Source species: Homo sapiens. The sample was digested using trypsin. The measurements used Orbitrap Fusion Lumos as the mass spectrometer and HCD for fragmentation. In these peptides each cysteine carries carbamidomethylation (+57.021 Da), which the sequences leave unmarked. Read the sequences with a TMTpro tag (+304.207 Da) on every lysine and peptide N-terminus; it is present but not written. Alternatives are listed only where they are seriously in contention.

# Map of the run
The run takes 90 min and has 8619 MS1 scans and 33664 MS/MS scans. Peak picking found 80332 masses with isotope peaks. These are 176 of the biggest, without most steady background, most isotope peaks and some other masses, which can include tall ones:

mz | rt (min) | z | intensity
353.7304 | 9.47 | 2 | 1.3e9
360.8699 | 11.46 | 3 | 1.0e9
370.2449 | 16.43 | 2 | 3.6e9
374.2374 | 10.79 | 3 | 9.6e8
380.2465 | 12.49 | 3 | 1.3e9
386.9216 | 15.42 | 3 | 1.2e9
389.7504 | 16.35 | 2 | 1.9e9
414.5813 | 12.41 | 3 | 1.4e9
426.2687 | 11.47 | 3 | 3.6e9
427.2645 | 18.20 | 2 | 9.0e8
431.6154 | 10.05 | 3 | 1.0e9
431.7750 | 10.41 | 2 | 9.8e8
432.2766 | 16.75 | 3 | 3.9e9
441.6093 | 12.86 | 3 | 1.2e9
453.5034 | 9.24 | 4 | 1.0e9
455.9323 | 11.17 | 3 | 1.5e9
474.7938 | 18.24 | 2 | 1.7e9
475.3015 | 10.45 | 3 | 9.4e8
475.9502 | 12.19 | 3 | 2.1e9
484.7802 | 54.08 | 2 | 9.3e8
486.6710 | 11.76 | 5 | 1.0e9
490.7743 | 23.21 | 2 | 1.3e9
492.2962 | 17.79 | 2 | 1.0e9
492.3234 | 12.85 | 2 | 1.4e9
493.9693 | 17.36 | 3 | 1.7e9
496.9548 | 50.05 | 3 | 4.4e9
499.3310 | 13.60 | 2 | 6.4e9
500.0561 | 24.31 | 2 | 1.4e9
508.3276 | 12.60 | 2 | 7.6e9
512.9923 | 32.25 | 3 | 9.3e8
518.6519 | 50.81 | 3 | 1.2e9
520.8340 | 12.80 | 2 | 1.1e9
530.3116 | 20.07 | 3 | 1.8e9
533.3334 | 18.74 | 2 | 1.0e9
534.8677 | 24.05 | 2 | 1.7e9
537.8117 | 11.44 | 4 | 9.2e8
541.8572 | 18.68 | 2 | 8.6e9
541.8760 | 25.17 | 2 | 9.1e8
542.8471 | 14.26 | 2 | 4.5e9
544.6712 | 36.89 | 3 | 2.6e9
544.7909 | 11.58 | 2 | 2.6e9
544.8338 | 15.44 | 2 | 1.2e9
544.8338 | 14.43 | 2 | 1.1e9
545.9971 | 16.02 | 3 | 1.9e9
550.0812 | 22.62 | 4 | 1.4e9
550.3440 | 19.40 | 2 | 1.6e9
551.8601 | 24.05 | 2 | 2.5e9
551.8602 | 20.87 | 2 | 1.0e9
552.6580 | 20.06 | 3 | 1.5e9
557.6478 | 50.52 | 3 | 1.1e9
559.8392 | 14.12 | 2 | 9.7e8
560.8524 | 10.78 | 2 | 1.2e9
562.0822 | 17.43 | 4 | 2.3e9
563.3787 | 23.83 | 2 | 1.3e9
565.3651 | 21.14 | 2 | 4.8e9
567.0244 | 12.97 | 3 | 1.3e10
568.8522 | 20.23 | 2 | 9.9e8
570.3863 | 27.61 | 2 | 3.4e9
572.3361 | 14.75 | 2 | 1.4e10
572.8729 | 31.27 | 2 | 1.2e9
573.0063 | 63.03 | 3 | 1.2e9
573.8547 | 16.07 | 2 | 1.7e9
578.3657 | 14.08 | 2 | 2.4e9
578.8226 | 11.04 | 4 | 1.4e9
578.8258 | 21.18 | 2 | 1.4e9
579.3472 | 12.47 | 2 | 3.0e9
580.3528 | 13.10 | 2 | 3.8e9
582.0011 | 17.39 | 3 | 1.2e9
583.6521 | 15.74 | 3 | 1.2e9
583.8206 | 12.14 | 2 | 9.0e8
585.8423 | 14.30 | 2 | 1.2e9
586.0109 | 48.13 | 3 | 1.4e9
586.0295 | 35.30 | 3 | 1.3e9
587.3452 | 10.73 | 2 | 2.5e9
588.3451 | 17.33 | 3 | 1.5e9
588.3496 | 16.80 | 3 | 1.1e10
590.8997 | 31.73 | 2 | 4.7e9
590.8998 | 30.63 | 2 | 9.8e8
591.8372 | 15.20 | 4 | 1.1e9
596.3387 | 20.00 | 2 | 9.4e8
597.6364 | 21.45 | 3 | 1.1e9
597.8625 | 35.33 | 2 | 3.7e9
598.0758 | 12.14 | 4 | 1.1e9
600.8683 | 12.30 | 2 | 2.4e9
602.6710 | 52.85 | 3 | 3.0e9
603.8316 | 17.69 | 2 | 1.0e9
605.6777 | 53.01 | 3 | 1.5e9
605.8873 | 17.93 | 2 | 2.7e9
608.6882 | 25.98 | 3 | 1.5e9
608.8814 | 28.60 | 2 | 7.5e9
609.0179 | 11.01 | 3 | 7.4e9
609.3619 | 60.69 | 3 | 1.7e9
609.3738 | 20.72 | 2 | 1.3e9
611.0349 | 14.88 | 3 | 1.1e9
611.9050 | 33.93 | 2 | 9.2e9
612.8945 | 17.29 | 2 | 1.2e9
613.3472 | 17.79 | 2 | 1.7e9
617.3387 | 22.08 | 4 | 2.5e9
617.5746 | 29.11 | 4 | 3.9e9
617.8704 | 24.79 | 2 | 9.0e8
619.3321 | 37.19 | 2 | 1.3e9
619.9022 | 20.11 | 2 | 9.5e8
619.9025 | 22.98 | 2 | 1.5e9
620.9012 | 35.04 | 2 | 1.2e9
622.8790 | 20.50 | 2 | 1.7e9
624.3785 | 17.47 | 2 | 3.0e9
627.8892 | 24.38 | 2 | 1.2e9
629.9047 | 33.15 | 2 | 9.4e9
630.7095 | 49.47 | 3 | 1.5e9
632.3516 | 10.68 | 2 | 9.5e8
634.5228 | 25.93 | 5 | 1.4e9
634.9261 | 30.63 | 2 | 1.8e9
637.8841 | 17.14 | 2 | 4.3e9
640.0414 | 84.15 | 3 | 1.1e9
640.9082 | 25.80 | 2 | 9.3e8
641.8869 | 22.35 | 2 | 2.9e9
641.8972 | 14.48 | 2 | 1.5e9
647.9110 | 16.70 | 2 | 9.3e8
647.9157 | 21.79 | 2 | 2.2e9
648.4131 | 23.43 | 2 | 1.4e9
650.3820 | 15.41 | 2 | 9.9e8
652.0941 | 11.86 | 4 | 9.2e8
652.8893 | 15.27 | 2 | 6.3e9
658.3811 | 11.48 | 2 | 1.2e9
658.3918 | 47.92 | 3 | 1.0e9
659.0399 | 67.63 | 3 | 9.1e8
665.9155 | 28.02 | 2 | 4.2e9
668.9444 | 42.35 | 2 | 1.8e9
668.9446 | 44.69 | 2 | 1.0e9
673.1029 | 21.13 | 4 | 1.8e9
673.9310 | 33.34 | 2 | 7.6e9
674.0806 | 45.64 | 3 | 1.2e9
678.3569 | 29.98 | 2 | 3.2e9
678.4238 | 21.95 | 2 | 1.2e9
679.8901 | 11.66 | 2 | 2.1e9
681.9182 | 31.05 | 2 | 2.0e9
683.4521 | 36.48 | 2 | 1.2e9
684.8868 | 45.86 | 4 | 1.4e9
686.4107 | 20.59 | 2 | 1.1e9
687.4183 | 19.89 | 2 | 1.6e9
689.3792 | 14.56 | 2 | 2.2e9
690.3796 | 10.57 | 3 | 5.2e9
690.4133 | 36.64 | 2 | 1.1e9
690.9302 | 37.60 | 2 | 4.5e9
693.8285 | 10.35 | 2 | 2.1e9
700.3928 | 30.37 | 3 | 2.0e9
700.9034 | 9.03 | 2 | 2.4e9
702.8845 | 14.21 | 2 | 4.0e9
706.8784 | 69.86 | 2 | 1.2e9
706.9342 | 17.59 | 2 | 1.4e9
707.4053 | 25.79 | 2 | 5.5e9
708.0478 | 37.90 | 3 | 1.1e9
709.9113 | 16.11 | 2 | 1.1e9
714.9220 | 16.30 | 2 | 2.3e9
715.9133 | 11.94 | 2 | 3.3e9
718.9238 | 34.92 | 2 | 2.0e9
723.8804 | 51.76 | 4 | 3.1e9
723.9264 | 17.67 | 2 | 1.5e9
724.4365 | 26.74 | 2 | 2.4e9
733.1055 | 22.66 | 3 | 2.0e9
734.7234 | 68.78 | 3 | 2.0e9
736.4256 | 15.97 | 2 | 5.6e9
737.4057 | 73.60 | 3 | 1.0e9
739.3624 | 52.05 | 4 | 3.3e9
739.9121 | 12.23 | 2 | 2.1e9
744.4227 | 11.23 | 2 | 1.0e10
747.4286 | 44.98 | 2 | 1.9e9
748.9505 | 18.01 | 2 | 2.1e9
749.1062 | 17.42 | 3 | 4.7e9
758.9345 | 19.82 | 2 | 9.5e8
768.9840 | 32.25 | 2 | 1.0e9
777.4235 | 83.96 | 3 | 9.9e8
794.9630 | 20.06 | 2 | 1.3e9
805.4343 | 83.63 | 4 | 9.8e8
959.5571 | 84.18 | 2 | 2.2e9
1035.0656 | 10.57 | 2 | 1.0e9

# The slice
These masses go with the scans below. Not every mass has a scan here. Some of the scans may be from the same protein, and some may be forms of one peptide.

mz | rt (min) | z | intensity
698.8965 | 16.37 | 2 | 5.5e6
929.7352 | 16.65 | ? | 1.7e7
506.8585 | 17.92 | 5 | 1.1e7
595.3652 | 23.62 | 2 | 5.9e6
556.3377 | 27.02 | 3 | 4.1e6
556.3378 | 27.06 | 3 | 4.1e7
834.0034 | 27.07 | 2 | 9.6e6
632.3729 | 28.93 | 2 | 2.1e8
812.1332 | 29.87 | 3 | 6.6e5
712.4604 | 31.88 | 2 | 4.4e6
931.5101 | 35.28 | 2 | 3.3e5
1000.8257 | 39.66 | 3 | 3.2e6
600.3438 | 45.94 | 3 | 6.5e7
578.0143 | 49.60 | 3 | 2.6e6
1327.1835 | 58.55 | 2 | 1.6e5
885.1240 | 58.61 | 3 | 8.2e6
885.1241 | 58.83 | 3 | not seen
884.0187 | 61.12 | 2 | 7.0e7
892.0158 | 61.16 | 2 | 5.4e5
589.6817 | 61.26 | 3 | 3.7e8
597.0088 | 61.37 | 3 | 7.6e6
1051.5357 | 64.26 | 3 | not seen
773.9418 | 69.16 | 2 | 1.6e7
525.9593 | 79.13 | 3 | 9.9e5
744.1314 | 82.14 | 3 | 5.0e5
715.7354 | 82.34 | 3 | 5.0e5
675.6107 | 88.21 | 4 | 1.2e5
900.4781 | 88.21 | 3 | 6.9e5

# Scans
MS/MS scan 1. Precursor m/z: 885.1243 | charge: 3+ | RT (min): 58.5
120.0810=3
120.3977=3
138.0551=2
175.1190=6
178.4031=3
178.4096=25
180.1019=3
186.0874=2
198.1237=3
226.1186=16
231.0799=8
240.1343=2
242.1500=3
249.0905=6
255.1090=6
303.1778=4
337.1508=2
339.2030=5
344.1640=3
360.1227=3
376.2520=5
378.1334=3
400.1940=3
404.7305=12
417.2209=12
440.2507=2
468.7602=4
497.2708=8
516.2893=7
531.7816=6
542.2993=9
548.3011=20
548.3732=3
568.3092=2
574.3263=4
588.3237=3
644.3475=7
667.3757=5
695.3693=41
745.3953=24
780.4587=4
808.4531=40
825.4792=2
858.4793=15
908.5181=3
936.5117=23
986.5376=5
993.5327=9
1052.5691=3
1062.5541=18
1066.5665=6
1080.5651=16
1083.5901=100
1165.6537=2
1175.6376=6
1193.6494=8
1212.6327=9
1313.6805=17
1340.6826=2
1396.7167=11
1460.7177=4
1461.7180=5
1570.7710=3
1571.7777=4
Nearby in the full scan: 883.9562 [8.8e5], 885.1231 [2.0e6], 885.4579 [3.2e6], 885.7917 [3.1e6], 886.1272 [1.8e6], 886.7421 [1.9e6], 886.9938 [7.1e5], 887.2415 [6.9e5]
Likeliest peptide: AGDFLQGSIM[Oxidation]TEPQITQVNQR
Estimated probability: 99%
Runners-up: none
Source protein: Peroxisomal acyl-coenzyme A oxidase 1 (ACOX1, Q15067)
Fragment assignments: 175.1190 is y1 | 303.1778 is y2 | 417.2209 is y3 | 516.2893 is y4 | 644.3475 is y5 | 745.3953 is y6 | 858.4793 is y7 | 986.5376 is y8 | 1083.5901 is y9 | 542.2993 is y9^2 | 1212.6327 is y10 | 1313.6805 is y11 | 1460.7177 is y12 | 376.2520 is b1 | 548.3011 is b3 | 695.3693 is b4 | 808.4531 is b5 | 936.5117 is b6 | 993.5327 is b7 | 1080.5651 is b8 | 1193.6494 is b9 | 1340.6826 is b10 | 1570.7710 is b12 | 400.1940 is y3-NH3 | 1066.5665 is y9-NH3 | 1396.7167 is y12-CH4SO | 1062.5541 is b8-H2O | 1175.6376 is b9-H2O | 667.3757 is a4 | 780.4587 is a5 | 908.5181 is a6 | 1052.5691 is a8 | 1165.6537 is a9 | 186.0874 is internal-QG | 198.1237 is internal-PQ-CO | 226.1186 is internal-PQ | 231.0799 is internal-M[Oxidation]T-H2O | 242.1500 is internal-LQ | 249.0905 is internal-M[Oxidation]T | 339.2030 is internal-PQI | 360.1227 is internal-M[Oxidation]TE-H2O | 378.1334 is internal-M[Oxidation]TE | 440.2507 is internal-PQIT | 568.3092 is internal-PQITQ | 120.0810 is imm(F) | 1461.7180 is y12 isotope | 1571.7777 is b12 isotope

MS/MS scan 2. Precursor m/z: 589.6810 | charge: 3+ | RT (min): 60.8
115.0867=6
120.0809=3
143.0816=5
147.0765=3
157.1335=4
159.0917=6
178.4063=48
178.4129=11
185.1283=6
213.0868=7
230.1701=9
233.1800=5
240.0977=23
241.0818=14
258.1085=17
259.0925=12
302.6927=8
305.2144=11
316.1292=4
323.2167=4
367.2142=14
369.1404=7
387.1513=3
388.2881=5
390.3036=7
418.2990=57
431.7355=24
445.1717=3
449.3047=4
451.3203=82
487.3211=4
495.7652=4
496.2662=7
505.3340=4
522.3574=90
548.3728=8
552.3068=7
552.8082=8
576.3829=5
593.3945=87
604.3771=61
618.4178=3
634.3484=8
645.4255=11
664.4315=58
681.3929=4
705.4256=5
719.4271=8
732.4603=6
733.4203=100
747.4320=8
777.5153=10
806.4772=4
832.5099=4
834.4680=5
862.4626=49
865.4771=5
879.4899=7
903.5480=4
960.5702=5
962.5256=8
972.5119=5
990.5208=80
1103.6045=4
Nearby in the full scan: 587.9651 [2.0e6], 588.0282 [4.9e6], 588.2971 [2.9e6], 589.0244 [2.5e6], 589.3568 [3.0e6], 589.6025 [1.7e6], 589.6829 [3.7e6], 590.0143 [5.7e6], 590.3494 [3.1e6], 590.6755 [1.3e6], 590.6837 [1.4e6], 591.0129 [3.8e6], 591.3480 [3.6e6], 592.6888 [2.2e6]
Likeliest peptide: LWEEQLAAAK
Estimated probability: 99%
Runners-up: none
Source protein: Glucosidase 2 subunit beta (PRKCSH, P14314)
Fragment assignments: 451.3203 is y1 | 522.3574 is y2 | 593.3945 is y3 | 664.4315 is y4 | 777.5153 is y5 | 418.2990 is b1 | 604.3771 is b2 | 733.4203 is b3 | 862.4626 is b4 | 990.5208 is b5 | 1103.6045 is b6 | 505.3340 is y2-NH3 | 972.5119 is b5-H2O | 390.3036 is a1 | 576.3829 is a2 | 705.4256 is a3 | 834.4680 is a4 | 962.5256 is a5 | 115.0867 is internal-AA-CO | 143.0816 is internal-AA | 157.1335 is internal-LA-CO | 185.1283 is internal-LA | 240.0977 is internal-EQ-H2O | 241.0818 is internal-EE-H2O | 258.1085 is internal-EQ | 259.0925 is internal-EE | 316.1292 is internal-WE | 369.1404 is internal-EEQ-H2O | 387.1513 is internal-EEQ | 445.1717 is internal-WEE | 159.0917 is imm(W) | 305.2144 is whole tag

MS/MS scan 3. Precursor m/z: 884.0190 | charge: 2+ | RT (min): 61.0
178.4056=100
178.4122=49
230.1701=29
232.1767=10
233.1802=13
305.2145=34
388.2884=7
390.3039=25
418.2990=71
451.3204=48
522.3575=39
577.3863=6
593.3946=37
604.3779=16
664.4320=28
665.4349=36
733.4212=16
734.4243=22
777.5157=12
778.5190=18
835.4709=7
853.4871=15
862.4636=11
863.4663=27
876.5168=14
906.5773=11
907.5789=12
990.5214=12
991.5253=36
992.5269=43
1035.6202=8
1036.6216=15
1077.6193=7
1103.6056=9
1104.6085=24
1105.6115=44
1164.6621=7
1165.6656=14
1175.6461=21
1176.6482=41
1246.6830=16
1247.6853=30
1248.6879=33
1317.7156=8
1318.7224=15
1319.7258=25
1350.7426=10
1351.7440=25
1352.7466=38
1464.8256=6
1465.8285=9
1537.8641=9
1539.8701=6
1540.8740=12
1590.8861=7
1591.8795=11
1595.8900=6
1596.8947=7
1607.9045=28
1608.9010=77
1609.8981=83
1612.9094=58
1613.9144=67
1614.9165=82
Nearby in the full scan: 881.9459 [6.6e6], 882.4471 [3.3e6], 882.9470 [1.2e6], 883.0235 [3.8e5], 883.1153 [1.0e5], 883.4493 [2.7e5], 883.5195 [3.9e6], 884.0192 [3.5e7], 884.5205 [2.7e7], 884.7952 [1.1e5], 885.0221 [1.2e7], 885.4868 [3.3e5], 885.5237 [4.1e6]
The same neutral mass as scan 2, at another charge and at about the same time. Recurring here: scan 2's b4, b5, b6, y1, y2, y3, y4 and y5.
Likeliest peptide: LWEEQLAAAK
Estimated probability: 99%
Runners-up: none
Source protein: Glucosidase 2 subunit beta (PRKCSH, P14314)
Fragment assignments: 451.3204 is y1 | 522.3575 is y2 | 593.3946 is y3 | 664.4320 is y4 | 777.5157 is y5 | 418.2990 is b1 | 604.3779 is b2 | 733.4212 is b3 | 862.4636 is b4 | 990.5214 is b5 | 1103.6056 is b6 | 390.3039 is a1 | 305.2145 is whole tag

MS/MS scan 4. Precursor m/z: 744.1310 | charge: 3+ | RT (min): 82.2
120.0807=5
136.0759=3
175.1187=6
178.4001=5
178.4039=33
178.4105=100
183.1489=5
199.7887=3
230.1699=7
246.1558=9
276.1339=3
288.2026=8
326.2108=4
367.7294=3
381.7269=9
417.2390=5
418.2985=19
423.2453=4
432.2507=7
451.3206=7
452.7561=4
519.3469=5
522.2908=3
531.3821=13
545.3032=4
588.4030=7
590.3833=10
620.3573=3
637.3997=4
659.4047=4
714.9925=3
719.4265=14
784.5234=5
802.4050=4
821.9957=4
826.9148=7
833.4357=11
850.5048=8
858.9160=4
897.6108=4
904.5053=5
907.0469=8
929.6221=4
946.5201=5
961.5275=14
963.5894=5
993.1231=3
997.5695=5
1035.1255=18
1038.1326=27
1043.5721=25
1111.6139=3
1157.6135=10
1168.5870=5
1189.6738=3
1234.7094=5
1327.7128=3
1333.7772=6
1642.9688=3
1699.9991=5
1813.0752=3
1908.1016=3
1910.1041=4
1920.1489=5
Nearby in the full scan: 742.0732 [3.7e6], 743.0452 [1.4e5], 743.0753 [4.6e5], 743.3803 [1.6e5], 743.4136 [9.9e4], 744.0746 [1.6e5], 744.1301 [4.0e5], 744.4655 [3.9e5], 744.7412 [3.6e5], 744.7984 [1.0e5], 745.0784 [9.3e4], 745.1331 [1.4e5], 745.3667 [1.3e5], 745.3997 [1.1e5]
Likeliest peptide: LLGPVLVKQELGEAR
Estimated probability: 99%
Runners-up: none
Source protein: Prefoldin subunit 6 (PFDN6, O15212)
Fragment assignments: 175.1187 is y1 | 246.1558 is y2 | 545.3032 is y5 | 802.4050 is y7 | 1234.7094 is y8 | 1333.7772 is y9 | 1642.9688 is y12 | 821.9957 is y12^2 | 1699.9991 is y13 | 850.5048 is y13^2 | 1813.0752 is y14 | 907.0469 is y14^2 | 418.2985 is b1 | 531.3821 is b2 | 588.4030 is b3 | 784.5234 is b5 | 897.6108 is b6 | 714.9925 is b8^2 | 993.1231 is b13^2

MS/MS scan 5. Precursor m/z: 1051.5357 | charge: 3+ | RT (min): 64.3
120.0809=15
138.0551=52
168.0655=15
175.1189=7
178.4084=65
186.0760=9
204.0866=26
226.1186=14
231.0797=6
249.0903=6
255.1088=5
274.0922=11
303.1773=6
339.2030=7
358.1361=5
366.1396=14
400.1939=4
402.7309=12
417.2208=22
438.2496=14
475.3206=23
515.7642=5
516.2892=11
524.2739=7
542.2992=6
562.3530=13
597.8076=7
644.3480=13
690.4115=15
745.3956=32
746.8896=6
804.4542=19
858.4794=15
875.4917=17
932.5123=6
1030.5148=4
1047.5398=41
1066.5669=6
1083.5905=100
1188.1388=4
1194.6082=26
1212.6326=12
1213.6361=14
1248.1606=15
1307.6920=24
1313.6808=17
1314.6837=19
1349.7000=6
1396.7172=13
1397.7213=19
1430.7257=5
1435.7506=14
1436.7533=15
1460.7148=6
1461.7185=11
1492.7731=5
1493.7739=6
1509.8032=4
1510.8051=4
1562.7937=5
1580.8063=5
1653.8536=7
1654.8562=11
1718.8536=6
Against scan 1, the neutral mass is about 499.23 Da heavier. Shared peaks include that scan's y5, y6, y7, y9, y9^2, y10, y11 and y12. Shifted by that mass: that scan's b1 to 875.4917 (b6 here), b3 to 1047.5398 (b8 here), b4 to 1194.6082 (b9 here), b5 to 1307.6920 (b10 here), b6 to 1435.7506 (b11 here).
Likeliest peptide: GISQNAGDFLQGSIM[Oxidation]TEPQITQVNQR
Estimated probability: 99%
Runners-up: none
Source protein: Peroxisomal acyl-coenzyme A oxidase 1 (ACOX1, Q15067)
Fragment assignments: 175.1189 is y1 | 303.1773 is y2 | 417.2208 is y3 | 516.2892 is y4 | 644.3480 is y5 | 745.3956 is y6 | 858.4794 is y7 | 1083.5905 is y9 | 542.2992 is y9^2 | 1212.6326 is y10 | 1313.6808 is y11 | 1460.7148 is y12 | 475.3206 is b2 | 562.3530 is b3 | 690.4115 is b4 | 804.4542 is b5 | 875.4917 is b6 | 932.5123 is b7 | 1047.5398 is b8 | 1194.6082 is b9 | 1307.6920 is b10 | 1435.7506 is b11 | 1492.7731 is b12 | 400.1939 is y3-NH3 | 1066.5669 is y9-NH3 | 1396.7172 is y12-CH4SO | 1509.8032 is y13-CH4SO | 1653.8536 is y15-CH4SO | 1030.5148 is b8-NH3 | 226.1186 is internal-PQ | 231.0797 is internal-M[Oxidation]T-H2O | 249.0903 is internal-M[Oxidation]T | 339.2030 is internal-PQI | 358.1361 is internal-NAGD | 120.0809 is imm(F) | 1213.6361 is y10 isotope | 1314.6837 is y11 isotope | 1397.7213 is y12-CH4SO isotope | 1436.7533 is b11 isotope | 1493.7739 is b12 isotope | 1510.8051 is y13-CH4SO isotope | 1654.8562 is y15-CH4SO isotope

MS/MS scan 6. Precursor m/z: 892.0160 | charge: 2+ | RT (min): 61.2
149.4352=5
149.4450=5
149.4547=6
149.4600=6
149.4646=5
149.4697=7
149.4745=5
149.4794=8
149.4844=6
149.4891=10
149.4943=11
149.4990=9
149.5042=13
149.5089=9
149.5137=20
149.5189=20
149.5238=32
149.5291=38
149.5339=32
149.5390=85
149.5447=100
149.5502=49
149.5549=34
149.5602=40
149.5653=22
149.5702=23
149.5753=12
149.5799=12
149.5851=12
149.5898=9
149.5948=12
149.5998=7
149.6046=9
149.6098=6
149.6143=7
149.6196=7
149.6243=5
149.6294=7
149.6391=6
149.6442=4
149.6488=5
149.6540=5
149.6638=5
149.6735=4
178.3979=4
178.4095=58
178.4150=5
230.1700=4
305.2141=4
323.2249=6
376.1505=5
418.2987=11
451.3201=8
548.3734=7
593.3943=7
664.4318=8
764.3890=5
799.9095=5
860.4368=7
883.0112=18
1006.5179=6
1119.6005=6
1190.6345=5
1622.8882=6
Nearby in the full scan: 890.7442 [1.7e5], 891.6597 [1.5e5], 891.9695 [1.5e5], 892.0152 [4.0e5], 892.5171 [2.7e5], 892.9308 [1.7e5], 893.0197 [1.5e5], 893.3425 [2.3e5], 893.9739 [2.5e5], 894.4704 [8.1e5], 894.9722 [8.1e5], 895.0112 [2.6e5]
Likeliest peptide: LW[Oxidation]EEQLAAAK
Estimated probability: 35%
Runners-up: none
Source protein: Glucosidase 2 subunit beta (PRKCSH, P14314), if the peptide is right
Fragment assignments: 451.3201 is y1 | 593.3943 is y3 | 664.4318 is y4 | 418.2987 is b1 | 1006.5179 is b5 | 1119.6005 is b6 | 1190.6345 is b7 | 883.0112 is prec-H2O^2 | 305.2141 is whole tag

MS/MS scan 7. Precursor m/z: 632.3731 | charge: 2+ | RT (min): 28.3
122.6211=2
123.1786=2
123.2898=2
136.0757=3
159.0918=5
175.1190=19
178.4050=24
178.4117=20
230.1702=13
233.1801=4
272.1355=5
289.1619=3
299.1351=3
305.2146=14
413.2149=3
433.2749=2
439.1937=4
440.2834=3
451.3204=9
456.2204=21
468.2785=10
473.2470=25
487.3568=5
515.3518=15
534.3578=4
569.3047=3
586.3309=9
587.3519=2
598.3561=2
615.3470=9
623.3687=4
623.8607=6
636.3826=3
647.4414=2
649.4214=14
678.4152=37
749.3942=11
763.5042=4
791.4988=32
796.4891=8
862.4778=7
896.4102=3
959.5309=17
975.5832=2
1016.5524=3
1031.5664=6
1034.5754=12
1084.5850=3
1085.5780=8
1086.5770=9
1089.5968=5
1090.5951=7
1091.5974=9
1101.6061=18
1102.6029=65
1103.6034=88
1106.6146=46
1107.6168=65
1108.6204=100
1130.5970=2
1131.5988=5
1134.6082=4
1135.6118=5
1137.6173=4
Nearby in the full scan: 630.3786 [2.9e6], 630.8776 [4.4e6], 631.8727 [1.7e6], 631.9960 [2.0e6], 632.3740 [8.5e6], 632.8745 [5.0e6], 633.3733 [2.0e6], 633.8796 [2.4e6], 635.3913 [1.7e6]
Likeliest peptide: PLYIPSNR
Estimated probability: 99%
Runners-up: none
Source protein: Glucosidase 2 subunit beta (PRKCSH, P14314)
Fragment assignments: 175.1190 is y1 | 289.1619 is y2 | 473.2470 is y4 | 586.3309 is y5 | 749.3942 is y6 | 862.4778 is y7 | 515.3518 is b2 | 678.4152 is b3 | 791.4988 is b4 | 975.5832 is b6 | 272.1355 is y2-NH3 | 456.2204 is y4-NH3 | 569.3047 is y5-NH3 | 487.3568 is a2 | 763.5042 is a4 | 623.3687 is prec-H2O^2 | 623.8607 is prec-NH3^2 | 299.1351 is internal-PSN | 136.0757 is imm(Y) | 305.2146 is whole tag

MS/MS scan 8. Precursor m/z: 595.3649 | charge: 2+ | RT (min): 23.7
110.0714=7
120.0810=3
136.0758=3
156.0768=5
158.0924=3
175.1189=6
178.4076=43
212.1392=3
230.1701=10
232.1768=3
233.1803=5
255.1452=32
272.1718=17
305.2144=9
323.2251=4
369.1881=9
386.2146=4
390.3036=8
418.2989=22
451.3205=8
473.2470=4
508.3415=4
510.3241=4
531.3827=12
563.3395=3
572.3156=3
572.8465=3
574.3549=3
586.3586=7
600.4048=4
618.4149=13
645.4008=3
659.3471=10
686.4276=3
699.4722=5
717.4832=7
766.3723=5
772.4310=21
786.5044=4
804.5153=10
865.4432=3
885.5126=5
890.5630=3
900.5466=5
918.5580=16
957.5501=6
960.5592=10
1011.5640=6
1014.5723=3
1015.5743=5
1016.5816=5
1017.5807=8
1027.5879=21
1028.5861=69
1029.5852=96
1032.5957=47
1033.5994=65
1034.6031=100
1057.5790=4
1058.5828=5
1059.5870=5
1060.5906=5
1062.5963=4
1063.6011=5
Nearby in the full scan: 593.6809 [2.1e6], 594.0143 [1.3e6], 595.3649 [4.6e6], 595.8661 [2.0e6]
Likeliest peptide: LTVVSNPR
Estimated probability: 70%
Runners-up: none
Fragment assignments: 175.1189 is y1 | 272.1718 is y2 | 386.2146 is y3 | 473.2470 is y4 | 572.3156 is y5 | 772.4310 is y7 | 418.2989 is b1 | 618.4149 is b3 | 717.4832 is b4 | 804.5153 is b5 | 918.5580 is b6 | 158.0924 is y1-NH3 | 255.1452 is y2-NH3 | 369.1881 is y3-NH3 | 600.4048 is b3-H2O | 699.4722 is b4-H2O | 786.5044 is b5-H2O | 900.5466 is b6-H2O | 390.3036 is a1 | 890.5630 is a6 | 586.3586 is prec-H2O^2 | 305.2144 is whole tag

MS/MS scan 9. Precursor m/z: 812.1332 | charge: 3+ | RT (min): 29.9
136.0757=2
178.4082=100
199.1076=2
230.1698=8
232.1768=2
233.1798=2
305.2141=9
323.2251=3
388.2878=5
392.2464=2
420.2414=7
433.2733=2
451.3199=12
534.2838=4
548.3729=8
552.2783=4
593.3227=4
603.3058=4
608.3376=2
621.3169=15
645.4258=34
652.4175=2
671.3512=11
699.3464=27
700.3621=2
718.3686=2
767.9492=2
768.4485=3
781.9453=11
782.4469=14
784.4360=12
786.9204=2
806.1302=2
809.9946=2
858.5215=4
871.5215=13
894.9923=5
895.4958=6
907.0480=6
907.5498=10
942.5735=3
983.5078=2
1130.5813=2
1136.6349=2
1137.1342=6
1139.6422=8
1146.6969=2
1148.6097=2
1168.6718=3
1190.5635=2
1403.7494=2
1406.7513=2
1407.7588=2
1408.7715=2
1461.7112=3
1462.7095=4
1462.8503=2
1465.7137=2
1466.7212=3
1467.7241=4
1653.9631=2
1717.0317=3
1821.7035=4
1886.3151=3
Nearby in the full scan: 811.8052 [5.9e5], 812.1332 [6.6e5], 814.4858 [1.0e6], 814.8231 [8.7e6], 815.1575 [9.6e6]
Likeliest peptide: DNSPPPAFKPEPPK isolated at M+1
Estimated probability: 90%
Runners-up: none
Source protein: Tight junction protein 2 (TJP2, Q9UDY2)
Fragment assignments: 451.3199 is y1 | 548.3729 is y2 | 645.4258 is y3 | 871.5215 is y5 | 652.4175 is y6^2 | 809.9946 is y9^2 | 858.5215 is y10^2 | 907.0480 is y11^2 | 420.2414 is b1 | 534.2838 is b2 | 621.3169 is b3 | 718.3686 is b4 | 983.5078 is b7 | 1130.5813 is b8 | 781.9453 is b9^2 | 894.9923 is b11^2 | 603.3058 is b3-H2O | 700.3621 is b4-H2O | 392.2464 is a1 | 593.3227 is a3 | 806.1302 is prec-NH3^3 | 942.5735 is internal-PPPAFK | 305.2141 is whole tag | 782.4469 is b9^2 isotope | 895.4958 is b11^2 isotope | 907.5498 is y11^2 isotope

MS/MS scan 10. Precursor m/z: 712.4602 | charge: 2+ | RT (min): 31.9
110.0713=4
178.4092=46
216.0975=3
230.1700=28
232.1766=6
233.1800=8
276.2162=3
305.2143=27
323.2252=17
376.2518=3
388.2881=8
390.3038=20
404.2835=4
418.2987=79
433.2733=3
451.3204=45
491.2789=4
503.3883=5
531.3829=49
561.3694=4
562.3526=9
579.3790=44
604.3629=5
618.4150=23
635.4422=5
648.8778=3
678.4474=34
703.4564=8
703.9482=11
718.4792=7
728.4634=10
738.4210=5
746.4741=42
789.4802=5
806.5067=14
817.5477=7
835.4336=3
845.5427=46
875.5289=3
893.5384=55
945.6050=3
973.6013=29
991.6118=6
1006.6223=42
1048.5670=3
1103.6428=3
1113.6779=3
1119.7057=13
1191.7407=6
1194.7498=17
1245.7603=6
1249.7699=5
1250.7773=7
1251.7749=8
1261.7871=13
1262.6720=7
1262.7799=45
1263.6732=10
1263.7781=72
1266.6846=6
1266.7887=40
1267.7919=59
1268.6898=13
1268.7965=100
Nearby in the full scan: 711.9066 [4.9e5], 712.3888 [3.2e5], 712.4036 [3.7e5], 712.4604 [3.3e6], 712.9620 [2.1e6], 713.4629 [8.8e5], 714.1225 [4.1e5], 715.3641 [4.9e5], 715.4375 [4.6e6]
Likeliest peptide: LISQVQK
Estimated probability: 99%
Runners-up: none
Source protein: Condensin-2 complex subunit D3 (NCAPD3, P42695)
Fragment assignments: 451.3204 is y1 | 579.3790 is y2 | 678.4474 is y3 | 806.5067 is y4 | 893.5384 is y5 | 1006.6223 is y6 | 418.2987 is b1 | 531.3829 is b2 | 618.4150 is b3 | 746.4741 is b4 | 845.5427 is b5 | 973.6013 is b6 | 561.3694 is y2-H2O | 562.3526 is y2-NH3 | 789.4802 is y4-NH3 | 875.5289 is y5-H2O | 728.4634 is b4-H2O | 390.3038 is a1 | 503.3883 is a2 | 718.4792 is a4 | 817.5477 is a5 | 945.6050 is a6 | 703.4564 is prec-H2O^2 | 703.9482 is prec-NH3^2 | 216.0975 is internal-SQ | 305.2143 is whole tag

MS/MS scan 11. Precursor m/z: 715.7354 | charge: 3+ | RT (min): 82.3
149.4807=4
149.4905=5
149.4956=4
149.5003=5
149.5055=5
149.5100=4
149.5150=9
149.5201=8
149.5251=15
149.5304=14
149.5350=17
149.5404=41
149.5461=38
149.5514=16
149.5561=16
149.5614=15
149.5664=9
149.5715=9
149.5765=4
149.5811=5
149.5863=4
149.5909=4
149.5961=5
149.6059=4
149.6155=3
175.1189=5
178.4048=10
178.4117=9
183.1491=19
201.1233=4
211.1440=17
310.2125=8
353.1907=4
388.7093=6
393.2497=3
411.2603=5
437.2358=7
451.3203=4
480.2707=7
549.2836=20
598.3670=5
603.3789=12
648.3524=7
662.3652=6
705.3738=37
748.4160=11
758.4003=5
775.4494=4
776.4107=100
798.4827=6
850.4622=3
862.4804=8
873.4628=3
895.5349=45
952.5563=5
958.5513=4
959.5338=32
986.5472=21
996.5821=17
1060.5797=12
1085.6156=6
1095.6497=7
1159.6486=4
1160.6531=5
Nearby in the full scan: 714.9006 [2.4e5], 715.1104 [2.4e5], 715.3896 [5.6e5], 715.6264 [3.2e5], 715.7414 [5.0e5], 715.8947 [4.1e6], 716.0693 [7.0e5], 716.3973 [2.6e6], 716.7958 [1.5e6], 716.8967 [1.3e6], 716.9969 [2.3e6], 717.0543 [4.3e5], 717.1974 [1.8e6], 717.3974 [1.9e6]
Likeliest peptide: EDVGAPLVTPSLLQM[Oxidation]VR
Estimated probability: 99%
Runners-up: none
Source protein: NHS-like protein 3 (NHSL3, Q9P206)
Fragment assignments: 175.1189 is y1 | 662.3652 is y5 | 775.4494 is y6 | 862.4804 is y7 | 959.5338 is y8 | 480.2707 is y8^2 | 1060.5797 is y9 | 1159.6486 is y10 | 549.2836 is b2 | 648.3524 is b3 | 705.3738 is b4 | 776.4107 is b5 | 873.4628 is b6 | 986.5472 is b7 | 1085.6156 is b8 | 598.3670 is y5-CH4SO | 798.4827 is y7-CH4SO | 895.5349 is y8-CH4SO | 996.5821 is y9-CH4SO | 1095.6497 is y10-CH4SO | 758.4003 is b5-H2O | 748.4160 is a5 | 958.5513 is a7 | 310.2125 is internal-PLV | 411.2603 is internal-PLVT | 1160.6531 is y10 isotope

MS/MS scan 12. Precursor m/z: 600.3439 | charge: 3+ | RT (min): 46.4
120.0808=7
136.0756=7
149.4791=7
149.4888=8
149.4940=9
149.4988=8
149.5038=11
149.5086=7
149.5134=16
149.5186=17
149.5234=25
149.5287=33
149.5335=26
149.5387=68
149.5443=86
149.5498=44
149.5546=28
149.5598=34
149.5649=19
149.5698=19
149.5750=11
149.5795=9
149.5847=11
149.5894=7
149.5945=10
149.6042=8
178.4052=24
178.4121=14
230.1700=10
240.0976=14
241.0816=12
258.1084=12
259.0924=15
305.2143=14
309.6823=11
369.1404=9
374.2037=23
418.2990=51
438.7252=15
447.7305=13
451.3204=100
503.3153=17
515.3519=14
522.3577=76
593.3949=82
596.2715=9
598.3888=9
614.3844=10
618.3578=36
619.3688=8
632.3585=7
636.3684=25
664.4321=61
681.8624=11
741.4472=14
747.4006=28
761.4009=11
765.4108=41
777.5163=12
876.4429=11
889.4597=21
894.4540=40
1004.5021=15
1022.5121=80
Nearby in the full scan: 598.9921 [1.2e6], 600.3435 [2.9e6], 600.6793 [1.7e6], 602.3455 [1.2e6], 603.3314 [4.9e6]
Compared with scan 3, the neutral mass is about 31.99 Da heavier. Shared peaks include that scan's b1, y1, y2, y3, y4 and y5. Shifted by that mass: scan 3's b2 to 636.3684, b3 to 765.4108, b4 to 894.4540, b5 to 1022.5121.
Likeliest peptide: LW[Dioxidation]EEQLAAAK
Estimated probability: 90%
Runners-up: none
Source protein: Glucosidase 2 subunit beta (PRKCSH, P14314)
Fragment assignments: 451.3204 is y1 | 522.3577 is y2 | 593.3949 is y3 | 664.4321 is y4 | 777.5163 is y5 | 418.2990 is b1 | 636.3684 is b2 | 765.4108 is b3 | 894.4540 is b4 | 1022.5121 is b5 | 618.3578 is b2-H2O | 747.4006 is b3-H2O | 876.4429 is b4-H2O | 1004.5021 is b5-H2O | 240.0976 is internal-EQ-H2O | 241.0816 is internal-EE-H2O | 258.1084 is internal-EQ | 259.0924 is internal-EE | 305.2143 is whole tag

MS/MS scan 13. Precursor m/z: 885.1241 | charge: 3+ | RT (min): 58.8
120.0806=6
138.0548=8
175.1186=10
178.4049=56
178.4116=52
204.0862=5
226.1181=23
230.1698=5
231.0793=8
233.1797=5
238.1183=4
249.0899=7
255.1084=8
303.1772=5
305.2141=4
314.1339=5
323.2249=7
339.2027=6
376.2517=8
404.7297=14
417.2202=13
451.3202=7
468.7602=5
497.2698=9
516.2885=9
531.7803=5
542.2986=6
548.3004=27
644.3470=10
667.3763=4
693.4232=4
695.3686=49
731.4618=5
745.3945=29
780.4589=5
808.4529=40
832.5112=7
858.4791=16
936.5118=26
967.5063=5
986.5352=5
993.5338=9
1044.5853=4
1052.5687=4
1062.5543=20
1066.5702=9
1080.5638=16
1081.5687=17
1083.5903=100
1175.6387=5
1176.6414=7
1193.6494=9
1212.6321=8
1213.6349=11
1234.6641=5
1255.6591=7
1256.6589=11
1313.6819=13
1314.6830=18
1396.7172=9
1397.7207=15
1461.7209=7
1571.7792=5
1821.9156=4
The same precursor as scan 1 and at about the same time. Shared peaks include scan 1's y5, y6, y7, y8, y9, y9^2, y10 and y11.
Likeliest peptide: AGDFLQGSIM[Oxidation]TEPQITQVNQR
Estimated probability: 99%
Runners-up: none
Source protein: Peroxisomal acyl-coenzyme A oxidase 1 (ACOX1, Q15067)
Fragment assignments: 175.1186 is y1 | 303.1772 is y2 | 417.2202 is y3 | 516.2885 is y4 | 644.3470 is y5 | 745.3945 is y6 | 858.4791 is y7 | 986.5352 is y8 | 1083.5903 is y9 | 542.2986 is y9^2 | 1212.6321 is y10 | 1313.6819 is y11 | 376.2517 is b1 | 548.3004 is b3 | 695.3686 is b4 | 808.4529 is b5 | 936.5118 is b6 | 993.5338 is b7 | 1080.5638 is b8 | 1193.6494 is b9 | 1066.5702 is y9-NH3 | 1396.7172 is y12-CH4SO | 1062.5543 is b8-H2O | 1175.6387 is b9-H2O | 667.3763 is a4 | 780.4589 is a5 | 1052.5687 is a8 | 226.1181 is internal-PQ | 231.0793 is internal-M[Oxidation]T-H2O | 249.0899 is internal-M[Oxidation]T | 339.2027 is internal-PQI | 120.0806 is imm(F) | 305.2141 is whole tag | 1081.5687 is b8 isotope | 1176.6414 is b9-H2O isotope | 1213.6349 is y10 isotope | 1314.6830 is y11 isotope | 1397.7207 is y12-CH4SO isotope

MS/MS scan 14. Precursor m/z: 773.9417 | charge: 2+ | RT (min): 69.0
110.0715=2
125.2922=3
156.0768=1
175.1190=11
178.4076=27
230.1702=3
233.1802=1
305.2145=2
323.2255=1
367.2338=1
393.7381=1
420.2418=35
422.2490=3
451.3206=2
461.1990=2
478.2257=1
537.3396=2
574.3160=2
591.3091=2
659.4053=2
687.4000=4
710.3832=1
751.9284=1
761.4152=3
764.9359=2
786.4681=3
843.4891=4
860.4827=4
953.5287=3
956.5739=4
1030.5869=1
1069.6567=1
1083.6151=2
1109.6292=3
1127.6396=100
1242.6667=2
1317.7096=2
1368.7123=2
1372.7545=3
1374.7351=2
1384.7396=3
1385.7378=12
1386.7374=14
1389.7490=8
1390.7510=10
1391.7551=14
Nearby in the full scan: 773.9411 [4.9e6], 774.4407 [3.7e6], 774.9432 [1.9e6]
Likeliest peptide: DPGIVGLLTSDR
Estimated probability: 99%
Runners-up: none
Source protein: N-acetylglucosamine-6-phosphate deacetylase (AMDHD2, Q9Y303)
Fragment assignments: 175.1190 is y1 | 478.2257 is y4 | 591.3091 is y5 | 761.4152 is y7 | 860.4827 is y8 | 1030.5869 is y10 | 1127.6396 is y11 | 420.2418 is b1 | 574.3160 is b3 | 687.4000 is b4 | 786.4681 is b5 | 843.4891 is b6 | 956.5739 is b7 | 1069.6567 is b8 | 1372.7545 is b11 | 461.1990 is y4-NH3 | 1109.6292 is y11-H2O | 659.4053 is a4 | 764.9359 is prec-H2O^2 | 367.2338 is internal-PGIV | 537.3396 is internal-PGIVGL | 305.2145 is whole tag

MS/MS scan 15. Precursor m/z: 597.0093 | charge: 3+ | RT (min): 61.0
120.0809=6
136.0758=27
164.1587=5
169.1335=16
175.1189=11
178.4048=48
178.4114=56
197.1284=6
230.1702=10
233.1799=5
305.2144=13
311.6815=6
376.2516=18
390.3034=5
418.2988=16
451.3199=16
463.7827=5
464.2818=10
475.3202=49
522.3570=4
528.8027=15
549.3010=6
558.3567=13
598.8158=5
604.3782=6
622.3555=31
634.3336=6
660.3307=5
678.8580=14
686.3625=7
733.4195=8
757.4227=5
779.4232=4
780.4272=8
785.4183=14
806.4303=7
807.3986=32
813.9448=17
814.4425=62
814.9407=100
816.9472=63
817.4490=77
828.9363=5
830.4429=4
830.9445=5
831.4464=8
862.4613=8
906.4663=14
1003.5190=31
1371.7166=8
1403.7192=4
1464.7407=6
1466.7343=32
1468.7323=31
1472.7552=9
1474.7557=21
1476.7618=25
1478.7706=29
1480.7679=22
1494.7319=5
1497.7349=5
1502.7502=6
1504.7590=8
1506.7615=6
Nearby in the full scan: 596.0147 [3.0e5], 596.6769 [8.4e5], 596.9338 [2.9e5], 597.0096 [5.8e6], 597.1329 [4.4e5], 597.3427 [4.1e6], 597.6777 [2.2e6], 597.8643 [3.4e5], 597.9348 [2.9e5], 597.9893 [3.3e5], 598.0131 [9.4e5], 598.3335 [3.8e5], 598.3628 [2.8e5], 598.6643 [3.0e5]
Likeliest peptide: unassigned

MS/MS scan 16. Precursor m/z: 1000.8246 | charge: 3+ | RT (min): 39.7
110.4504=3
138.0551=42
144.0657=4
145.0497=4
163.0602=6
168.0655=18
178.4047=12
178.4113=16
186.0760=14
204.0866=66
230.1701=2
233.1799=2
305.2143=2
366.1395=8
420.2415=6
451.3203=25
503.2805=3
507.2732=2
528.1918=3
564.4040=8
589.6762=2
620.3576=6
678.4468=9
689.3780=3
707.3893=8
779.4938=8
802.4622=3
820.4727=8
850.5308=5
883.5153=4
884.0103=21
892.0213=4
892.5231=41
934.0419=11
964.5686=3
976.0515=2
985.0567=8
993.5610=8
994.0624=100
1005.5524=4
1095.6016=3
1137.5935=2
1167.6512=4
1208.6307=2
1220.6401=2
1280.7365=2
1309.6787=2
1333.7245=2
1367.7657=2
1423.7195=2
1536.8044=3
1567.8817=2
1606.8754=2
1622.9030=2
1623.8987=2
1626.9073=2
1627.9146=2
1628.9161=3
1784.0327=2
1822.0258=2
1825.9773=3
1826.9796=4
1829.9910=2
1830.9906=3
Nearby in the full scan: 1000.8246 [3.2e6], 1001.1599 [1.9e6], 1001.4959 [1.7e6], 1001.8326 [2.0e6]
Likeliest peptide: DSLSIN[Glycan:HexNAc2Hex5]ATNIK
Estimated probability: 90%
Runners-up: none
Source protein: Epidermal growth factor receptor (EGFR, P00533)
Fragment assignments: 451.3203 is y1 | 564.4040 is y2 | 678.4468 is y3 | 779.4938 is y4 | 850.5308 is y5 | 964.5686 is y6 | 420.2415 is b1 | 507.2732 is b2 | 620.3576 is b3 | 707.3893 is b4 | 820.4727 is b5 | 1005.5524 is b7 | 1220.6401 is b9 | 1333.7245 is b10 | 689.3780 is b4-H2O | 802.4622 is b5-H2O | 138.0551 is oxonium HexNAc fragment | 144.0657 is oxonium HexNAc fragment | 168.0655 is oxonium HexNAc-2H2O | 186.0760 is oxonium HexNAc-H2O | 204.0866 is oxonium HexNAc | 366.1395 is oxonium HexHexNAc | 528.1918 is oxonium Hex2HexNAc | 892.5231 is Y0^2 | 994.0624 is Y1^2 | 1095.6016 is Y2^2 | 1784.0327 is Y0 | 305.2143 is whole tag

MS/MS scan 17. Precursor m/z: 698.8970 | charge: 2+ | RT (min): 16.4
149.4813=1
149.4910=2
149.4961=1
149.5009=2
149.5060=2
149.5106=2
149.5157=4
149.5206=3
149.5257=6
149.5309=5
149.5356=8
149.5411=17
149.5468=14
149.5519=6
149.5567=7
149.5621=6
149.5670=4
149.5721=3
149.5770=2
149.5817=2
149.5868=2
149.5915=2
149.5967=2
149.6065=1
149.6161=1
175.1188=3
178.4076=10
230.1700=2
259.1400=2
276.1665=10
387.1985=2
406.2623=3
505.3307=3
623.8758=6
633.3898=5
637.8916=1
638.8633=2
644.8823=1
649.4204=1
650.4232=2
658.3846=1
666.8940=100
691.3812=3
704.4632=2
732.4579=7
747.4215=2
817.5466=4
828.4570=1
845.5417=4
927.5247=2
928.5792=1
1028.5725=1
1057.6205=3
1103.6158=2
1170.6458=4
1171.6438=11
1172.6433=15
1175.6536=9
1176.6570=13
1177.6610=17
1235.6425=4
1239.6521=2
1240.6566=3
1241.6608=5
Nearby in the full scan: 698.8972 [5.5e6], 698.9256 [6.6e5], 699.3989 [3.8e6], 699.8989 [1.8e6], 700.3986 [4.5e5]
Likeliest peptide: TVQVIM[Oxidation]ETR
Estimated probability: 90%
Runners-up: none
Source protein: 1-phosphatidylinositol 4,5-bisphosphate phosphodiesterase gamma-2 (PLCG2, P16885)
Fragment assignments: 175.1188 is y1 | 276.1665 is y2 | 406.2623 is b1 | 505.3307 is b2 | 633.3898 is b3 | 732.4579 is b4 | 845.5417 is b5 | 259.1400 is y2-NH3 | 387.1985 is y3-H2O | 828.4570 is y7-CH4SO | 927.5247 is y8-CH4SO | 928.5792 is b6-CH4SO | 1057.6205 is b7-CH4SO | 1103.6158 is b7-H2O | 704.4632 is a4 | 817.5466 is a5 | 666.8940 is prec-CH4SO^2

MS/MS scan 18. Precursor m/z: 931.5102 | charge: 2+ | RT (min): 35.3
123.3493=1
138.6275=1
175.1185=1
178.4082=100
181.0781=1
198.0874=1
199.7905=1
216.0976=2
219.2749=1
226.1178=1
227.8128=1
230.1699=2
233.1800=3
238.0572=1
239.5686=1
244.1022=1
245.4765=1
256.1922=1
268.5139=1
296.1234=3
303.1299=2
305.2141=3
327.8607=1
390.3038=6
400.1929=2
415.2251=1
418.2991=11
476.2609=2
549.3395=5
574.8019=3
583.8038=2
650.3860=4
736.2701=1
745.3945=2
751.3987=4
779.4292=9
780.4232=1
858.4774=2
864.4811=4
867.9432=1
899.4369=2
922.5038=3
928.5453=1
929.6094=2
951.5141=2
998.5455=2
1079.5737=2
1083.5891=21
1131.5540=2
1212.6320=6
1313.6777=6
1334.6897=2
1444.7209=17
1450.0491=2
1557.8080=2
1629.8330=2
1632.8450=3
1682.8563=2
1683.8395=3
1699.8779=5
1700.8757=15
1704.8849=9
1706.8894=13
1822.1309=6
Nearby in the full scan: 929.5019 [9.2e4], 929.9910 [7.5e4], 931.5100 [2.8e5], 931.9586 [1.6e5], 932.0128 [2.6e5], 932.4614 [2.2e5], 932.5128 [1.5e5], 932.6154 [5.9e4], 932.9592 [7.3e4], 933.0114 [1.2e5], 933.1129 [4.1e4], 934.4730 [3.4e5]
Relative to scan 13, this peptide measures about 791.34 Da lighter. Recurring here: scan 13's y1, y6, y7, y9, y10 and y11.
Likeliest peptide: IMTEPQITQVNQR
Estimated probability: 99%
Runners-up: none
Source protein: Peroxisomal acyl-coenzyme A oxidase 1 (ACOX1, Q15067)
Fragment assignments: 175.1185 is y1 | 745.3945 is y6 | 858.4774 is y7 | 1083.5891 is y9 | 1212.6320 is y10 | 1313.6777 is y11 | 1444.7209 is y12 | 418.2991 is b1 | 549.3395 is b2 | 650.3860 is b3 | 779.4292 is b4 | 400.1929 is y3-NH3 | 390.3038 is a1 | 922.5038 is prec-H2O^2 | 305.2141 is whole tag

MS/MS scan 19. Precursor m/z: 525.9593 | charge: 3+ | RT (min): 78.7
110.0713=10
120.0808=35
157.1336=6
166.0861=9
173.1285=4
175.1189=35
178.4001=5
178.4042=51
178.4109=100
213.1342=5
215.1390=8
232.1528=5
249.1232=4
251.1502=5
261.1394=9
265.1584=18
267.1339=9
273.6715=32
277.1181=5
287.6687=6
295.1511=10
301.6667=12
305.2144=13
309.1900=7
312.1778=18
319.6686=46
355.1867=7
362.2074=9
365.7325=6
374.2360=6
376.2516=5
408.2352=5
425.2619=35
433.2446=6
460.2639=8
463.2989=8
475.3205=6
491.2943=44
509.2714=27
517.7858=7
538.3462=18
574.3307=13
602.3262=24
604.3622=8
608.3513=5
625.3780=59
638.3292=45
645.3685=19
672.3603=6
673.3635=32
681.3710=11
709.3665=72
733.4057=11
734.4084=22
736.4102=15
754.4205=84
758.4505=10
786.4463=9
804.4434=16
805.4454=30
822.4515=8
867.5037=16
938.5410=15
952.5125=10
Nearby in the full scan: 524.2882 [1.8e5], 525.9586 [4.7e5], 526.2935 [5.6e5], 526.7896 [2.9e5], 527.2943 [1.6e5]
Likeliest peptide: WM[Oxidation]ALESILHR
Estimated probability: 99%
Runners-up: none
Source protein: Epidermal growth factor receptor (EGFR, P00533)
Fragment assignments: 175.1189 is y1 | 312.1778 is y2 | 425.2619 is y3 | 213.1342 is y3^2 | 538.3462 is y4 | 625.3780 is y5 | 754.4205 is y6 | 867.5037 is y7 | 938.5410 is y8 | 491.2943 is b1 | 638.3292 is b2 | 709.3665 is b3 | 822.4515 is b4 | 295.1511 is y2-NH3 | 408.2352 is y3-NH3 | 608.3513 is y5-NH3 | 736.4102 is y6-H2O | 574.3307 is b2-CH4SO | 645.3685 is b3-CH4SO | 758.4505 is b4-CH4SO | 804.4434 is b4-H2O | 463.2989 is a1 | 681.3710 is a3 | 251.1502 is internal-LH | 110.0713 is imm(H) | 305.2144 is whole tag

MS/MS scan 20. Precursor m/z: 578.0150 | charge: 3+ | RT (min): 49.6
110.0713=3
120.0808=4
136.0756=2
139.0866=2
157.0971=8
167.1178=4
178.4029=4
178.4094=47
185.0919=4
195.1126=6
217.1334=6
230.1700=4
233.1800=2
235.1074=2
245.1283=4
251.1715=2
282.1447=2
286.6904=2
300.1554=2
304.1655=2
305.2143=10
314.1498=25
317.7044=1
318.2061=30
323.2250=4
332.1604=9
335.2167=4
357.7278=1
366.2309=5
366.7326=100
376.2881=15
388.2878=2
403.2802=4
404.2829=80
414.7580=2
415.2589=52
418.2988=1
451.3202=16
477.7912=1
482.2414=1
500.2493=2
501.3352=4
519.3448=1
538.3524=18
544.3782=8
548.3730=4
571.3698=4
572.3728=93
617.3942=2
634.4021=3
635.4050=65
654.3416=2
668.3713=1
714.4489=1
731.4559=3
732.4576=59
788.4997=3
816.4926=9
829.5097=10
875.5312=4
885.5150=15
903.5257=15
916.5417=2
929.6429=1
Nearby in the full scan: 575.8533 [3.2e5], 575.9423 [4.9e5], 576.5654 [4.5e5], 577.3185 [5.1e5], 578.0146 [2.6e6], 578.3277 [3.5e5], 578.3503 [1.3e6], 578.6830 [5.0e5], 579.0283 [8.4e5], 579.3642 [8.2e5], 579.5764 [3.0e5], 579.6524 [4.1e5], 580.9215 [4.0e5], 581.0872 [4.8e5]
Likeliest peptide: VPAPFSPPPSK
Estimated probability: 99%
Runners-up: none
Source protein: NHS-like protein 3 (NHSL3, Q9P206)
Fragment assignments: 451.3202 is y1 | 538.3524 is y2 | 635.4050 is y3 | 318.2061 is y3^2 | 732.4576 is y4 | 366.7326 is y4^2 | 829.5097 is y5 | 415.2589 is y5^2 | 916.5417 is y6 | 404.2829 is b1 | 501.3352 is b2 | 572.3728 is b3 | 816.4926 is b5 | 903.5257 is b6 | 617.3942 is y3-H2O | 714.4489 is y4-H2O | 357.7278 is y4-H2O^2 | 885.5150 is b6-H2O | 376.2881 is a1 | 544.3782 is a3 | 788.4997 is a5 | 875.5312 is a6 | 157.0971 is internal-SP-CO | 167.1178 is internal-PP-CO | 185.0919 is internal-SP | 195.1126 is internal-PP | 217.1334 is internal-PF-CO | 235.1074 is internal-FS | 245.1283 is internal-PF | 282.1447 is internal-SPP | 314.1498 is internal-PFS-H2O | 332.1604 is internal-PFS | 500.2493 is internal-PAPFS | 120.0808 is imm(F) | 305.2143 is whole tag

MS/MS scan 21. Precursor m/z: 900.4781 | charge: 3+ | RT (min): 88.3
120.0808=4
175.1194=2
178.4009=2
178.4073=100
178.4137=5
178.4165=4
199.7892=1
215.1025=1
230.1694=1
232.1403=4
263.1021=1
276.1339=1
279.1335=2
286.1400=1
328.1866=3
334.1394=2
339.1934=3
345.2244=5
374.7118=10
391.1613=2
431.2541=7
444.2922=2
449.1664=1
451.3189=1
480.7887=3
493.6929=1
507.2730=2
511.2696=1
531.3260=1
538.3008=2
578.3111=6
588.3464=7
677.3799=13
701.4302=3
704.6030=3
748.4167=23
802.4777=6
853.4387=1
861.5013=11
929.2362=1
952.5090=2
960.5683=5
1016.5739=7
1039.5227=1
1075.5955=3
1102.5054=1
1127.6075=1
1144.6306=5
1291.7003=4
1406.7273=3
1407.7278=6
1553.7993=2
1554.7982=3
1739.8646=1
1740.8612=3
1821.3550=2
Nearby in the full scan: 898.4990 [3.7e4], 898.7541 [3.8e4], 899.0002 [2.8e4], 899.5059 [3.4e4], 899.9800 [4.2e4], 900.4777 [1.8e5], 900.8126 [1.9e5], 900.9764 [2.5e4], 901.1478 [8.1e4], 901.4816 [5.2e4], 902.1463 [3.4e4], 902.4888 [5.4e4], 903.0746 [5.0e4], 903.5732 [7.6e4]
Likeliest peptide: SDAVALVDAFDFQDVTLGSVLGR
Estimated probability: 99%
Runners-up: none
Source protein: Peroxisomal acyl-coenzyme A oxidase 1 (ACOX1, Q15067)
Fragment assignments: 175.1194 is y1 | 232.1403 is y2 | 345.2244 is y3 | 444.2922 is y4 | 531.3260 is y5 | 588.3464 is y6 | 701.4302 is y7 | 802.4777 is y8 | 1016.5739 is y10 | 1144.6306 is y11 | 1291.7003 is y12 | 1406.7273 is y13 | 1553.7993 is y14 | 1739.8646 is y16 | 507.2730 is b2 | 578.3111 is b3 | 677.3799 is b4 | 748.4167 is b5 | 861.5013 is b6 | 960.5683 is b7 | 1075.5955 is b8 | 1127.6075 is y11-NH3 | 215.1025 is internal-VD | 263.1021 is internal-FD | 276.1339 is internal-FQ | 286.1400 is internal-DAV | 328.1866 is internal-LVD | 334.1394 is internal-DAF | 391.1613 is internal-DFQ | 449.1664 is internal-DAFD | 120.0808 is imm(F) | 1554.7982 is y14 isotope

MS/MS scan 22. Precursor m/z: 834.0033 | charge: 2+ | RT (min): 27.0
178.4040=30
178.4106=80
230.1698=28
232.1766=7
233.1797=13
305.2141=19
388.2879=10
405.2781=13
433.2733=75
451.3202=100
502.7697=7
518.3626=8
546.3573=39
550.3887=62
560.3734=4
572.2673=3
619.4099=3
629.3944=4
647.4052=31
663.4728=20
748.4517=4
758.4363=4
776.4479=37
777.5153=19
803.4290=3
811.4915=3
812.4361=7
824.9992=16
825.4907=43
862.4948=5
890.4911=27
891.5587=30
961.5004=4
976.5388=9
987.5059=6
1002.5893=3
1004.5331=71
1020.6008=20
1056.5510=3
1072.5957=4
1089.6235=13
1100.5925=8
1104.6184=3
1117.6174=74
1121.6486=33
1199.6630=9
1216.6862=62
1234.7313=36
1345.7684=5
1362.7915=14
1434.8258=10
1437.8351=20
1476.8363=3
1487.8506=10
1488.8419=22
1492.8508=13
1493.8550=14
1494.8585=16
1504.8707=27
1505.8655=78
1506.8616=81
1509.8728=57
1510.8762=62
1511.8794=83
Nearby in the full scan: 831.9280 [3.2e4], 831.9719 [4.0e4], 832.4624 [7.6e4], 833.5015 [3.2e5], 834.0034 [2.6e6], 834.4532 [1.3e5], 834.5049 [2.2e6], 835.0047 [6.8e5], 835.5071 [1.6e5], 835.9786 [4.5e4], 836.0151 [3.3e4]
Likeliest peptide: QLTENNIVK
Estimated probability: 99%
Runners-up: none
Source protein: Prefoldin subunit 6 (PFDN6, O15212)
Fragment assignments: 451.3202 is y1 | 550.3887 is y2 | 663.4728 is y3 | 777.5153 is y4 | 891.5587 is y5 | 1020.6008 is y6 | 1121.6486 is y7 | 1234.7313 is y8 | 433.2733 is b1 | 546.3573 is b2 | 647.4052 is b3 | 776.4479 is b4 | 890.4911 is b5 | 1004.5331 is b6 | 1117.6174 is b7 | 1216.6862 is b8 | 1002.5893 is y6-H2O | 1104.6184 is y7-NH3 | 629.3944 is b3-H2O | 758.4363 is b4-H2O | 987.5059 is b6-NH3 | 1100.5925 is b7-NH3 | 1199.6630 is b8-NH3 | 405.2781 is a1 | 518.3626 is a2 | 619.4099 is a3 | 748.4517 is a4 | 862.4948 is a5 | 976.5388 is a6 | 1089.6235 is a7 | 824.9992 is prec-H2O^2 | 825.4907 is prec-NH3^2 | 305.2141 is whole tag

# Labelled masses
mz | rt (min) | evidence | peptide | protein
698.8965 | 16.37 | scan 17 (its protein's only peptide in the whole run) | TVQVIM[Oxidation]ETR | PLCG2 (rests on one peptide)
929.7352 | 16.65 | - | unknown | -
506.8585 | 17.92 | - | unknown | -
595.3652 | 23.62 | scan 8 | LTVVSNPR (uncertain) | -
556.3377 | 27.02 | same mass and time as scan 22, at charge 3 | QLTENNIVK | PFDN6
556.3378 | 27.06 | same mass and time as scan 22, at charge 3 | QLTENNIVK | PFDN6
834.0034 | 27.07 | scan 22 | QLTENNIVK | PFDN6
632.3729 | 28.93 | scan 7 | PLYIPSNR | PRKCSH
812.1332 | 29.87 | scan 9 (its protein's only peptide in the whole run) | DNSPPPAFKPEPPK isolated at M+1 | TJP2 (rests on one peptide)
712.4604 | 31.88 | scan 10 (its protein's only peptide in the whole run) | LISQVQK | NCAPD3 (rests on one peptide)
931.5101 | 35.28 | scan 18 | IMTEPQITQVNQR | ACOX1
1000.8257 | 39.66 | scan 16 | DSLSIN[Glycan:HexNAc2Hex5]ATNIK | EGFR
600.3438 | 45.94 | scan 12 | LW[Dioxidation]EEQLAAAK | PRKCSH
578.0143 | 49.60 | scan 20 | VPAPFSPPPSK | NHSL3
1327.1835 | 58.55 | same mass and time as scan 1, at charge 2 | AGDFLQGSIM[Oxidation]TEPQITQVNQR | ACOX1
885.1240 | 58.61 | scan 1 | AGDFLQGSIM[Oxidation]TEPQITQVNQR | ACOX1
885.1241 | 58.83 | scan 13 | AGDFLQGSIM[Oxidation]TEPQITQVNQR | ACOX1
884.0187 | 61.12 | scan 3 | LWEEQLAAAK | PRKCSH
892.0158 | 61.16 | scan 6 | LW[Oxidation]EEQLAAAK (only a guess) | PRKCSH, if the peptide is right
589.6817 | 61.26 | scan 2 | LWEEQLAAAK | PRKCSH
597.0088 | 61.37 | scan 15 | unknown | -
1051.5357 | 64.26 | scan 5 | GISQNAGDFLQGSIM[Oxidation]TEPQITQVNQR | ACOX1
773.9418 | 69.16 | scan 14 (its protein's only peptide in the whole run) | DPGIVGLLTSDR | AMDHD2 (rests on one peptide)
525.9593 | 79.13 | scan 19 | WM[Oxidation]ALESILHR | EGFR
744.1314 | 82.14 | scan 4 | LLGPVLVKQELGEAR | PFDN6
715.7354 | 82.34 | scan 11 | EDVGAPLVTPSLLQM[Oxidation]VR | NHSL3
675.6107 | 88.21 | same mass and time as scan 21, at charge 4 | SDAVALVDAFDFQDVTLGSVLGR | ACOX1
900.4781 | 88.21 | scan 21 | SDAVALVDAFDFQDVTLGSVLGR | ACOX1

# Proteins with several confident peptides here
- Scans 1, 5, 13, 18 and 21: 4 peptides of Peroxisomal acyl-coenzyme A oxidase 1 (ACOX1, Q15067). These scans cover residues 566-591 and 601-623 of its 660 residues.
- Scans 2, 3, 7 and 12: 2 peptides of Glucosidase 2 subunit beta (PRKCSH, P14314). These scans cover residues 84-91 and 197-206 of its 528 residues. Scan 6 may belong here too.
- Scans 4 and 22: 2 peptides of Prefoldin subunit 6 (PFDN6, O15212). These scans cover residues 36-44 and 59-73 of its 129 residues.
- Scans 11 and 20: 2 peptides of NHS-like protein 3 (NHSL3, Q9P206). These scans cover residues 607-617 and 813-829 of its 1035 residues.
- Scans 16 and 19: 2 peptides of Epidermal growth factor receptor (EGFR, P00533). These scans cover residues 347-357 and 880-889 of its 1210 residues.